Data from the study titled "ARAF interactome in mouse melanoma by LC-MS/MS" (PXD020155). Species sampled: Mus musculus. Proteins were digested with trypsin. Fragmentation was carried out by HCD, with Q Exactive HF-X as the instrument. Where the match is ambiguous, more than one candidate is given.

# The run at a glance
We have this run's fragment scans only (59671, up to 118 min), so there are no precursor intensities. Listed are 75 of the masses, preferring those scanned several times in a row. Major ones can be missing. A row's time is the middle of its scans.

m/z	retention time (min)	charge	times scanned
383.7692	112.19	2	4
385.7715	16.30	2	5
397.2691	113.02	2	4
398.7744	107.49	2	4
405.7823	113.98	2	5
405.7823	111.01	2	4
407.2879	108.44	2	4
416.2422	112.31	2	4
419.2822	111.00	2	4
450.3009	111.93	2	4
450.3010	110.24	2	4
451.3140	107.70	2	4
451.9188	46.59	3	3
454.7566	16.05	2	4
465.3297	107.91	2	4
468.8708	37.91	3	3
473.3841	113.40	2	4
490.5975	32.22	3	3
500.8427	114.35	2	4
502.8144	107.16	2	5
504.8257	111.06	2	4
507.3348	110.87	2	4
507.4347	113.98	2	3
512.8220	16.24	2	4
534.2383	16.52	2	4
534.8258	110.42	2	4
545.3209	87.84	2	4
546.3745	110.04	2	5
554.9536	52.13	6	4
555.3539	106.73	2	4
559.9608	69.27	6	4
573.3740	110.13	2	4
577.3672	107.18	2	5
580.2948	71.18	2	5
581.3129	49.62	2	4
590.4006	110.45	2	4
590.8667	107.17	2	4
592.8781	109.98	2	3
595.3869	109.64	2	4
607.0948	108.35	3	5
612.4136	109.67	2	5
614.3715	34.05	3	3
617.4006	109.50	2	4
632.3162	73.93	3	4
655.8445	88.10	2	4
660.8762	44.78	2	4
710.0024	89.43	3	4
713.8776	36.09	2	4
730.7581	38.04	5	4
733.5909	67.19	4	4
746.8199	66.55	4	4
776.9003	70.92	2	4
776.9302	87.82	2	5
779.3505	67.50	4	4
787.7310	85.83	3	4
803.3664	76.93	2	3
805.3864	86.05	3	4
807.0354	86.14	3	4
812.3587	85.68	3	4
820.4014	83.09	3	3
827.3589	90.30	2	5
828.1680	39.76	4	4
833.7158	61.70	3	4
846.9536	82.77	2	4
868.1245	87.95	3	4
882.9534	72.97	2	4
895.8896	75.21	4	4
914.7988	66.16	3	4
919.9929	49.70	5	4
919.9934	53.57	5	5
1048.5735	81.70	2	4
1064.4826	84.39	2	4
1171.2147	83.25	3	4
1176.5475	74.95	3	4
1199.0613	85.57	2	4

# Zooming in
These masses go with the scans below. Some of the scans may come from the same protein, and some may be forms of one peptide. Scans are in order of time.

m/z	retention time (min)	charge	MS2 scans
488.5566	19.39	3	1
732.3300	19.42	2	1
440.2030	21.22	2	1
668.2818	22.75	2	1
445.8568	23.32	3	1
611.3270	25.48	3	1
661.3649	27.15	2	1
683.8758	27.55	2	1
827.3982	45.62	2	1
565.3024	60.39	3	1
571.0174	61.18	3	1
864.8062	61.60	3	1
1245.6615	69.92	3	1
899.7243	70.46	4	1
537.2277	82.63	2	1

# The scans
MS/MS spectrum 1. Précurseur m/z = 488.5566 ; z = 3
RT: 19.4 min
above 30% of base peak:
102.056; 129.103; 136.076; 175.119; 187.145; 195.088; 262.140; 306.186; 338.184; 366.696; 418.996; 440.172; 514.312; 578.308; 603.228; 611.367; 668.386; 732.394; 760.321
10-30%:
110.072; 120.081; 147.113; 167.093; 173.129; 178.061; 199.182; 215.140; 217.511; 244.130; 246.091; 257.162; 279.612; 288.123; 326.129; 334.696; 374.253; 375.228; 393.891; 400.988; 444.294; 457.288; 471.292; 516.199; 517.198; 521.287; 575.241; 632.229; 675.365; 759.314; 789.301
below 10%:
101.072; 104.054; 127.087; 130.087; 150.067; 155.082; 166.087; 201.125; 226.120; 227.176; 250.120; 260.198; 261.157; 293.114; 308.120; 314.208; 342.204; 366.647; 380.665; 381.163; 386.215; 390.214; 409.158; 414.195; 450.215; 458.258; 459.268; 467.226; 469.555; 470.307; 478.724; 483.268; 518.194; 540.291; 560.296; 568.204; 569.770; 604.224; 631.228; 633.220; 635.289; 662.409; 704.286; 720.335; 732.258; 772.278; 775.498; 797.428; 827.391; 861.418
Suggested sequence: GHMNYEGPGM(ox)ARK
Estimated confidence: very strong
Fragment assignments: [(102.056, "immonium E"), (104.054, "immonium M"), (110.072, "immonium H"), (129.103, "y1-H2O"), (130.087, "y1-NH3"), (136.076, "immonium Y"), (147.113, "y1"), (167.093, "a2"), (195.088, "b2"), (293.114, "b5-H2O(2+)"), (306.186, "y6-CH4SO(2+)"), (308.120, "b3-H2O"), (326.129, "b3"), (334.696, "y7-CH4SO(2+)"), (338.184, "y6(2+)"), (366.647, "b6(2+)"), (366.696, "y7(2+)"), (374.253, "y3"), (409.158, "internal-MNY"), (440.172, "b4"), (457.288, "y4-CH4SO"), (467.226, "precursor-CH4SO(3+)"), (514.312, "y5-CH4SO"), (521.287, "y4"), (569.770, "y10(2+)"), (575.241, "a5"), (578.308, "y5"), (603.228, "b5"), (611.367, "y6-CH4SO"), (635.289, "y11(2+)"), (668.386, "y7-CH4SO"), (675.365, "y6"), (772.278, "b7-NH3"), (789.301, "b7"), (797.428, "y8-CH4SO"), (861.418, "y8")]

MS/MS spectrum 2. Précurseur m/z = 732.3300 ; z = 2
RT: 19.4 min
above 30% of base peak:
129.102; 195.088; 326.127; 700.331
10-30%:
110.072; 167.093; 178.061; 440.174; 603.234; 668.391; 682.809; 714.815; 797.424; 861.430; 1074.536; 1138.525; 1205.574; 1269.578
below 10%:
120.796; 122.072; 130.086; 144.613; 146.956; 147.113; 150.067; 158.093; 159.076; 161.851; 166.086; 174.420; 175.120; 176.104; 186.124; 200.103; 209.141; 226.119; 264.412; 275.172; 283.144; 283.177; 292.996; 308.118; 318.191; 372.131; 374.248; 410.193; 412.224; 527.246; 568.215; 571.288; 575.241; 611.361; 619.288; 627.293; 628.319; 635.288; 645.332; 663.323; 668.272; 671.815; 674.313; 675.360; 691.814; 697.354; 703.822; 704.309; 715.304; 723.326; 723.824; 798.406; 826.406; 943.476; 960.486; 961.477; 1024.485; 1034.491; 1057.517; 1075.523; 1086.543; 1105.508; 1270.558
The same neutral mass as scan 1, at another charge and at about the same time. Shared peaks include scan 1's b3, b4, b5, y1, y3, y6, y8 and y11(2+).
Suggested sequence: GHMNYEGPGM(ox)ARK
Estimated confidence: very strong
Fragment assignments: [(110.072, "immonium H"), (129.102, "y1-H2O"), (130.086, "y1-NH3"), (147.113, "y1"), (167.093, "a2"), (195.088, "b2"), (308.118, "b3-H2O"), (326.127, "b3"), (374.248, "y3"), (440.174, "b4"), (575.241, "a5"), (603.234, "b5"), (611.361, "y6-CH4SO"), (635.288, "y11(2+)"), (671.815, "y12-CH4SO(2+)"), (675.360, "y6"), (700.331, "precursor-CH4SO(2+)"), (703.822, "y12(2+)"), (723.326, "precursor-H2O(2+)"), (723.824, "precursor-NH3(2+)"), (797.424, "y8-CH4SO"), (861.430, "y8"), (960.486, "y9-CH4SO"), (1024.485, "y9"), (1074.536, "y10-CH4SO"), (1138.525, "y10"), (1205.574, "y11-CH4SO"), (1269.578, "y11")]

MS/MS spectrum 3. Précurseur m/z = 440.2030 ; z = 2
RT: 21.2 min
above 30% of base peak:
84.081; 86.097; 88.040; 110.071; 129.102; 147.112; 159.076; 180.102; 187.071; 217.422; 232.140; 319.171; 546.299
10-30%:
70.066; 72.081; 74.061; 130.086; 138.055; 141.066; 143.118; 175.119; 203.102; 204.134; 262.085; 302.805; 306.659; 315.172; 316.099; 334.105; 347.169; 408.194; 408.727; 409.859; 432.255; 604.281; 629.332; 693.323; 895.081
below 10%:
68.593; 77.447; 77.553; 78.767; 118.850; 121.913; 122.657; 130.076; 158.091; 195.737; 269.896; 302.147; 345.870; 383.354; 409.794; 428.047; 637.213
Suggested sequence: DAM(ox)NLSGR
Estimated confidence: very strong
Fragment assignments: [(86.097, "immonium L/I"), (88.040, "a1"), (158.091, "y1-NH3"), (159.076, "a2"), (175.119, "y1"), (187.071, "b2"), (232.140, "y2"), (262.085, "internal-M(ox)N"), (302.147, "y3-NH3"), (315.172, "y6-CH4SO(2+)"), (316.099, "b3-H2O"), (319.171, "y3"), (334.105, "b3"), (347.169, "y6(2+)"), (432.255, "y4"), (546.299, "y5"), (629.332, "y6-CH4SO"), (693.323, "y6")]

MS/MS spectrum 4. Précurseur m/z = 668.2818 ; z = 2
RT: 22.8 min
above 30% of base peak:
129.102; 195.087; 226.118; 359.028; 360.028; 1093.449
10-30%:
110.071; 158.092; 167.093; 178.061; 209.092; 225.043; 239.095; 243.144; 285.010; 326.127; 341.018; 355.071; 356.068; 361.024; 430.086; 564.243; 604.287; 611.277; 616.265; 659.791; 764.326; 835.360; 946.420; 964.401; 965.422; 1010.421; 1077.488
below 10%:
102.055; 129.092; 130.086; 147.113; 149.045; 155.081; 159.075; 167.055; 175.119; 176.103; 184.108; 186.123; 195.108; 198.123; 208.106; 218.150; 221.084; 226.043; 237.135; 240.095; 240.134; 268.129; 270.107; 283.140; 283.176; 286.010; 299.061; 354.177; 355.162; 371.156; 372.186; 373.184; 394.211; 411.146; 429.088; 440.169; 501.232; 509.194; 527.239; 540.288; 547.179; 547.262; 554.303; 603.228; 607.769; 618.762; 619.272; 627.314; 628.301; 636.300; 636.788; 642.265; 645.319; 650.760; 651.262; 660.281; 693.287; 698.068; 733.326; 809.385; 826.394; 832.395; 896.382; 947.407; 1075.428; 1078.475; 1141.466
Against scan 2, the neutral mass is about 128.10 Da lighter. Shared peaks include that scan's b2, b3, b4 and b5. Shifted by that mass: scan 2's y6 to 547.262 (y5 here), y8 to 733.326 (y7 here), y9 to 896.382 (y8 here), y10 to 1010.421 (y9 here), y11 to 1141.466 (y10 here).
Suggested sequence: GHMNYEGPGM(ox)AR
Estimated confidence: very strong
Fragment assignments: [(102.055, "immonium E"), (110.071, "immonium H"), (158.092, "y1-NH3"), (167.093, "a2"), (175.119, "y1"), (195.087, "b2"), (326.127, "b3"), (440.169, "b4"), (540.288, "y6-CH4SO"), (547.262, "y5"), (603.228, "b5"), (604.287, "y6"), (733.326, "y7"), (832.395, "y8-CH4SO"), (896.382, "y8"), (1010.421, "y9"), (1141.466, "y10")]

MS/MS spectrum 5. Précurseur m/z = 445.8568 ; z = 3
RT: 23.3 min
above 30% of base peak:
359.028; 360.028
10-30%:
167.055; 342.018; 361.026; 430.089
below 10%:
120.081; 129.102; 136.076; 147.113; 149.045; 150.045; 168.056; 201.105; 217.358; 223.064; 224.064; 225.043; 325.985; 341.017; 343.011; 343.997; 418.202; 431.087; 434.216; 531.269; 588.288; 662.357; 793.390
Suggested sequence: GHM(ox)NYEGPGMAR
Estimated confidence: strong
Fragment assignments: [(136.076, "immonium Y"), (434.216, "y4"), (531.269, "y5"), (588.288, "y6")]

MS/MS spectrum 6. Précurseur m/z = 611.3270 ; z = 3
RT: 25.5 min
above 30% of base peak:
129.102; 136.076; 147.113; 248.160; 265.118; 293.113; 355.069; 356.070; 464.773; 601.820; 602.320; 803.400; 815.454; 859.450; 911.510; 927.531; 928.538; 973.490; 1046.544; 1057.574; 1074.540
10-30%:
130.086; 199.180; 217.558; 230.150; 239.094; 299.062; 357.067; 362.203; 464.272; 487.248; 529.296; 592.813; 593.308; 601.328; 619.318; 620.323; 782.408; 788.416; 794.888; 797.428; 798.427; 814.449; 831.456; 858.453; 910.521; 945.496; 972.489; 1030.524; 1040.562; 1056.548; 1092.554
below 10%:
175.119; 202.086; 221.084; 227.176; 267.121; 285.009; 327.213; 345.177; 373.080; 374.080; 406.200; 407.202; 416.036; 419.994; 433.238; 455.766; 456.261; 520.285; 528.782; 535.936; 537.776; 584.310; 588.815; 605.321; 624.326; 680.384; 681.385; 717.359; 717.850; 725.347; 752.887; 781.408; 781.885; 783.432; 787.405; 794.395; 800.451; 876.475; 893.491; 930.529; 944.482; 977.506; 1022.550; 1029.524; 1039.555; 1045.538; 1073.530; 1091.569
Suggested sequence: LITAADTTAEQRRTER
Estimated confidence: strong
Fragment assignments: [(175.119, "y1"), (199.180, "a2"), (227.176, "b2"), (535.936, "y14(3+)"), (605.321, "precursor-H2O(3+)"), (624.326, "y10(2+)"), (717.359, "y12(2+)"), (794.395, "y14-H2O(2+)"), (794.888, "y14-NH3(2+)"), (803.400, "y14(2+)"), (858.453, "b9"), (1045.538, "y8")]

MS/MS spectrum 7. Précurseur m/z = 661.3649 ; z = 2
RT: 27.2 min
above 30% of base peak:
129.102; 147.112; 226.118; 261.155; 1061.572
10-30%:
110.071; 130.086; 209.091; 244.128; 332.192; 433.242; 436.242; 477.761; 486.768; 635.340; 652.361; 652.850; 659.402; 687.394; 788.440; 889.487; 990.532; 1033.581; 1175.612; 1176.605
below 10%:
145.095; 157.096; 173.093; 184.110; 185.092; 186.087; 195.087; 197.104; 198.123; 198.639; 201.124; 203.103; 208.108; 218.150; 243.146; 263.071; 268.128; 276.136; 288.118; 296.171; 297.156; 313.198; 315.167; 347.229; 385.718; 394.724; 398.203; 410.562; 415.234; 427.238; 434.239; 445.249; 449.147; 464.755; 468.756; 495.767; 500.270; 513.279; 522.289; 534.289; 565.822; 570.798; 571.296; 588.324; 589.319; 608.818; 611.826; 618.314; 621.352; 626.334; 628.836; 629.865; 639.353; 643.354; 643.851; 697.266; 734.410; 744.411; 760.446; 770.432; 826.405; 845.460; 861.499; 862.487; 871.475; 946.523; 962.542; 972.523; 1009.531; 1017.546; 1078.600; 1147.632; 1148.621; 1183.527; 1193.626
Suggested sequence: VGRFQVTTTANK
Estimated confidence: very strong
Fragment assignments: [(129.102, "a2"), (130.086, "y1-NH3"), (145.095, "internal-TA-CO"), (147.112, "y1"), (157.096, "b2"), (173.093, "internal-TA"), (185.092, "internal-TT-H2O"), (186.087, "internal-AN"), (201.124, "internal-VT"), (203.103, "internal-TT"), (243.146, "y2-H2O"), (244.128, "y2-NH3"), (261.155, "y2"), (276.136, "internal-FQ"), (296.171, "b3-NH3"), (313.198, "b3"), (315.167, "y3-NH3"), (332.192, "y3"), (385.718, "b7-H2O(2+)"), (394.724, "b7(2+)"), (415.234, "y4-H2O"), (433.242, "y4"), (436.242, "b8-H2O(2+)"), (445.249, "b8(2+)"), (486.768, "b9-H2O(2+)"), (495.767, "b9(2+)"), (522.289, "b10-H2O(2+)"), (534.289, "y5"), (571.296, "b5-NH3"), (588.324, "b5"), (611.826, "y11(2+)"), (618.314, "y6-NH3"), (635.340, "y6"), (652.361, "precursor-H2O(2+)"), (652.850, "precursor-NH3(2+)"), (659.402, "a6"), (687.394, "b6"), (734.410, "y7"), (760.446, "a7"), (770.432, "b7-H2O"), (788.440, "b7"), (871.475, "b8-H2O"), (889.487, "b8"), (962.542, "a9"), (972.523, "b9-H2O"), (990.532, "b9"), (1009.531, "y9"), (1033.581, "a10"), (1061.572, "b10"), (1147.632, "y10-H2O"), (1175.612, "b11"), (1176.605, "b11 M+1")]

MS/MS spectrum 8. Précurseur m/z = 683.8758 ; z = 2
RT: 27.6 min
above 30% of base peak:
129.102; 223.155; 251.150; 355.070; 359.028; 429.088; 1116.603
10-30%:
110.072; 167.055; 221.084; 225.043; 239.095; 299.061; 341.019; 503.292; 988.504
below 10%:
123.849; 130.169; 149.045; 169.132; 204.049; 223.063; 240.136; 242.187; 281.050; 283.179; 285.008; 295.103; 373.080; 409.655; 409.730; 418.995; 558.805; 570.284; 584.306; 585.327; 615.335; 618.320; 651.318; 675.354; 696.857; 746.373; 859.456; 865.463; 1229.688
Suggested sequence: HLKEIQDLQSR
Estimated confidence: very strong
Fragment assignments: [(110.072, "immonium H"), (223.155, "a2"), (251.150, "b2"), (503.292, "y4"), (558.805, "y9(2+)"), (615.335, "y10(2+)"), (618.320, "y5"), (675.354, "precursor-NH3(2+)"), (746.373, "y6"), (859.456, "y7"), (988.504, "y8"), (1116.603, "y9"), (1229.688, "y10")]

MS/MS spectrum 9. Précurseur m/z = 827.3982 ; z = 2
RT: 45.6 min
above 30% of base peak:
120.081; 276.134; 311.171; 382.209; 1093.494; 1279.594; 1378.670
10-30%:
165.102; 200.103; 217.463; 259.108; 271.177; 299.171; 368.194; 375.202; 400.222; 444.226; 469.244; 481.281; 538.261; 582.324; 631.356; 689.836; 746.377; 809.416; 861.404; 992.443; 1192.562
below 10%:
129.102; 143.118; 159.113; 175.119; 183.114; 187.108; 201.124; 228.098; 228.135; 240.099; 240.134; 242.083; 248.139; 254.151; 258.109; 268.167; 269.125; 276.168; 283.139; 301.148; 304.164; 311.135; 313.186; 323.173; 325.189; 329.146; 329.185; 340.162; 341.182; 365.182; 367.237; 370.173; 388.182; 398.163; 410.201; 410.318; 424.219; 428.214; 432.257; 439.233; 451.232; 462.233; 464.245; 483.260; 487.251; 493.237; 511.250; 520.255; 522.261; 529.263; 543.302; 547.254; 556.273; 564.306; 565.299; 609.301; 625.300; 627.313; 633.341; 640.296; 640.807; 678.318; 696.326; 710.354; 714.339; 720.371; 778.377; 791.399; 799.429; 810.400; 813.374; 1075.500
Suggested sequence: FQVSVTMDDAQKER
Estimated confidence: very strong
Fragment assignments: [(120.081, "immonium F"), (159.113, "internal-VS-CO"), (175.119, "y1"), (183.114, "internal-VT-H2O"), (187.108, "internal-VS"), (200.103, "internal-AQ"), (201.124, "internal-VT"), (228.135, "internal-QV"), (248.139, "a2"), (259.108, "b2-NH3"), (276.134, "b2"), (304.164, "y2"), (375.202, "b3"), (432.257, "y3"), (444.226, "b4-H2O"), (462.233, "b4"), (547.254, "y9(2+)"), (631.356, "y5"), (640.296, "y11(2+)"), (689.836, "y12(2+)"), (746.377, "y6"), (861.404, "y7"), (992.443, "y8"), (1093.494, "y9"), (1192.562, "y10"), (1279.594, "y11"), (1378.670, "y12")]

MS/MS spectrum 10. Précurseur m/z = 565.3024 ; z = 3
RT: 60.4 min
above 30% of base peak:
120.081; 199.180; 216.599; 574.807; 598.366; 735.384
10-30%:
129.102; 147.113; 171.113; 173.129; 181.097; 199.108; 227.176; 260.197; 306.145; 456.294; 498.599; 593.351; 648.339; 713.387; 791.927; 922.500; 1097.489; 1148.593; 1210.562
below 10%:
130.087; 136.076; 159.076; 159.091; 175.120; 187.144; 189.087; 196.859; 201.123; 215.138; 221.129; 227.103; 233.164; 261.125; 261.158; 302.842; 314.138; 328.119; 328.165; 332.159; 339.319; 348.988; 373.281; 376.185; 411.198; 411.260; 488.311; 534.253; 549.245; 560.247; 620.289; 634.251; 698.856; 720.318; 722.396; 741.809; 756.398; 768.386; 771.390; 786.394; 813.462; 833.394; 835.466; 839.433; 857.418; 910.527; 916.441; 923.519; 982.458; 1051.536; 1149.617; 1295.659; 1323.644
Suggested sequence: LSPTFPESIEHPLAR
Estimated confidence: very strong
Fragment assignments: [(120.081, "immonium F"), (173.129, "a2"), (175.120, "y1"), (201.123, "b2"), (456.294, "y4"), (498.599, "y13(3+)"), (574.807, "y10(2+)"), (593.351, "y5"), (648.339, "y11(2+)"), (698.856, "y12(2+)"), (722.396, "y6"), (835.466, "y7"), (922.500, "y8"), (1051.536, "y9"), (1148.593, "y10"), (1295.659, "y11")]

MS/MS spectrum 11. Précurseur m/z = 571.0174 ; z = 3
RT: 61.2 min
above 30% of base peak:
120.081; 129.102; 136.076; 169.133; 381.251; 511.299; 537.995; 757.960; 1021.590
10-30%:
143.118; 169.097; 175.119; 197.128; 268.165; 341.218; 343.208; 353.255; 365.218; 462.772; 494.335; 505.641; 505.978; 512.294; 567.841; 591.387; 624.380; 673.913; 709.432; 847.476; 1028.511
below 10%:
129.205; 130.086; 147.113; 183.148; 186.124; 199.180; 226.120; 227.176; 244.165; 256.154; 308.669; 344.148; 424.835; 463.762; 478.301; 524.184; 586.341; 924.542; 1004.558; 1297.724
Suggested sequence: VPPAVIIPPAAPLSGRR
Estimated confidence: very strong
Fragment assignments: [(169.097, "internal-PA"), (169.133, "a2"), (175.119, "y1"), (197.128, "b2"), (199.180, "internal-II-CO"), (227.176, "internal-II"), (268.165, "internal-PAV"), (343.208, "y6(2+)"), (365.218, "b4"), (381.251, "internal-PAVI"), (462.772, "y9(2+)"), (478.301, "internal-PPAVI"), (494.335, "internal-PAVII"), (505.641, "y15(3+)"), (505.978, "y15(3+) M+1"), (511.299, "y10(2+)"), (537.995, "y16(3+)"), (567.841, "y11(2+)"), (591.387, "internal-PPAVII"), (624.380, "y12(2+)"), (673.913, "y13(2+)"), (709.432, "y14(2+)"), (757.960, "y15(2+)"), (924.542, "y9"), (1004.558, "y10-NH3"), (1021.590, "y10")]

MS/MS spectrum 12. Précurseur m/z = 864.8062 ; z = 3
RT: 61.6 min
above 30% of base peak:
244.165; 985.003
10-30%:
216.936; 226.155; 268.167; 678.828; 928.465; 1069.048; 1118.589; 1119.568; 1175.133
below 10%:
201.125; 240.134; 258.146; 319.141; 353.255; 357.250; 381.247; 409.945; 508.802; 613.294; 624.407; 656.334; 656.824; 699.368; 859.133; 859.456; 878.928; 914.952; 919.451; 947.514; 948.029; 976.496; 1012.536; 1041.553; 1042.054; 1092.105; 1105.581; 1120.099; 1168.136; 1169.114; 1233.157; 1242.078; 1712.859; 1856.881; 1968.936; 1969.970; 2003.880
Suggested sequence: KEGPVTSPPFRDSEQTVIPAVIPK
Estimated confidence: strong
Fragment assignments: [(201.125, "internal-VT"), (226.155, "y2-H2O"), (240.134, "b2-H2O"), (244.165, "y2"), (258.146, "b2"), (268.167, "internal-PAV"), (357.250, "y3"), (381.247, "internal-VIPA"), (624.407, "y6"), (656.334, "b12(2+)"), (699.368, "b7"), (859.133, "precursor-NH3(3+)"), (878.928, "b16(2+)"), (919.451, "b17-H2O(2+)"), (928.465, "b17(2+)"), (947.514, "y17(2+)"), (976.496, "b18-NH3(2+)"), (985.003, "b18(2+)"), (1041.553, "y19(2+)"), (1042.054, "y19(2+) M+1"), (1069.048, "b20(2+)"), (1118.589, "b21(2+)"), (1168.136, "y22(2+)"), (1175.133, "b22(2+)")]

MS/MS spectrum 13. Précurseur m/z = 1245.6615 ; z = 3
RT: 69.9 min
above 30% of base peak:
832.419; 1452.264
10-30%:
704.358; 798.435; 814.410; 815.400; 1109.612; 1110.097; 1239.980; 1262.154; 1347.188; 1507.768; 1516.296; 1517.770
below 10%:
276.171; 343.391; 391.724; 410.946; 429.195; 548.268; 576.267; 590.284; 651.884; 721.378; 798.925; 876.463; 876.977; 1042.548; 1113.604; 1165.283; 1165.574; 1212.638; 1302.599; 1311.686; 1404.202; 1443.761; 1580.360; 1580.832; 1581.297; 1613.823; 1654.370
Suggested sequence: LEGEFKQPIAVSSMPQQIGVPTSSLTQVVHSAGRR
Estimated confidence: strong
Fragment assignments: [(276.171, "internal-FK"), (391.724, "y7(2+)"), (429.195, "b4"), (548.268, "a5"), (576.267, "b5"), (704.358, "b6"), (798.435, "y15(2+)"), (814.410, "b7-H2O"), (815.400, "b7-NH3"), (832.419, "b7"), (876.463, "y17(2+)"), (1042.548, "b9"), (1109.612, "y21(2+)"), (1110.097, "b21-H2O(2+)"), (1113.604, "b10"), (1239.980, "precursor-NH3(3+)"), (1262.154, "y24(2+)"), (1311.686, "y25(2+)"), (1347.188, "y26(2+)"), (1443.761, "y28-NH3(2+)"), (1452.264, "y28(2+)"), (1507.768, "y29-NH3(2+)"), (1516.296, "y29(2+)"), (1517.770, "b14"), (1580.360, "y30(2+)")]

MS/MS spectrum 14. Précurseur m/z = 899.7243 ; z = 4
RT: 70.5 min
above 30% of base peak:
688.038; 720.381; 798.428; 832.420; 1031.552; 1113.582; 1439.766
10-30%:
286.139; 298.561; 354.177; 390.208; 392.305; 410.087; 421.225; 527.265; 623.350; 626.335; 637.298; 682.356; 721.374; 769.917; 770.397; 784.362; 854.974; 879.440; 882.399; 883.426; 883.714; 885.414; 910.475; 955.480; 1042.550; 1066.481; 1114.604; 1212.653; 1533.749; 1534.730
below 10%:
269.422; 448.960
Suggested sequence: LEGEFKQPIAVSSM(ox)PQQIGVPTSSLTQVVHSAGR via the M+1 peak
Estimated confidence: strong
Fragment assignments: [(286.139, "internal-PTS"), (354.177, "internal-PQQ"), (390.208, "y4"), (527.265, "y5"), (623.350, "internal-PQQIGV"), (626.335, "y6"), (688.038, "y20(3+)"), (720.381, "y14(2+)"), (769.917, "y15(2+)"), (798.428, "y16(2+)"), (832.420, "b7"), (854.974, "y17(2+)"), (910.475, "y18-NH3(2+)"), (1031.552, "y20(2+)"), (1042.550, "b9"), (1113.582, "b10"), (1212.653, "b11"), (1439.766, "y14"), (1533.749, "b14")]

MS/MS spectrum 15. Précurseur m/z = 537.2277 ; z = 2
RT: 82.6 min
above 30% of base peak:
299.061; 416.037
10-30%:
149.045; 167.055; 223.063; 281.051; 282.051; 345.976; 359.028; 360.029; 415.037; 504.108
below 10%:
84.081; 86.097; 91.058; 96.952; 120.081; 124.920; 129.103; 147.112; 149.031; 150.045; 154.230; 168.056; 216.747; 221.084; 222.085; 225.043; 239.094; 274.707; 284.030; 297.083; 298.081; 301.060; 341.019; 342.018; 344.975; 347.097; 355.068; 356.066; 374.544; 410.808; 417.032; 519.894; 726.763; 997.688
Suggested sequence: no confident match

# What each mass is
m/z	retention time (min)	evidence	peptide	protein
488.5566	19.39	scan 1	GHMNYEGPGM(ox)ARK	Wnk1
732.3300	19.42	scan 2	GHMNYEGPGM(ox)ARK	Wnk1
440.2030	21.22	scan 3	DAM(ox)NLSGR	Wnk1
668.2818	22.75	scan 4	GHMNYEGPGM(ox)AR	Wnk1
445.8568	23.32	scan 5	GHM(ox)NYEGPGMAR	Wnk1
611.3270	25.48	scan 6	LITAADTTAEQRRTER	Dmap1
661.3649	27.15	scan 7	VGRFQVTTTANK	Wnk1
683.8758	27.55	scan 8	HLKEIQDLQSR	Wnk1
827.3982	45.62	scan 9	FQVSVTMDDAQKER	Wnk1
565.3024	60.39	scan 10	LSPTFPESIEHPLAR	Mex3c
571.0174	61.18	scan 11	VPPAVIIPPAAPLSGRR	Wnk1
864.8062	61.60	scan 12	KEGPVTSPPFRDSEQTVIPAVIPK	Wnk1
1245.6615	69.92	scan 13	LEGEFKQPIAVSSMPQQIGVPTSSLTQVVHSAGRR	Wnk1
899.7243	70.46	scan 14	LEGEFKQPIAVSSM(ox)PQQIGVPTSSLTQVVHSAGR via the M+1 peak	Wnk1
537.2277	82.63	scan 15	unassigned	-

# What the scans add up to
- Scans 1, 2, 3, 4, 5, 7, 8, 9, 11, 12, 13 and 14: 10 peptides of Serine/threonine-protein kinase WNK1 (Wnk1, P83741). These scans cover residues 1218-1252, 1855-1868, 1938-1949, 1967-1990, 2078-2088, 2103-2119, 2255-2262 and 2267-2279 of its 2377 residues.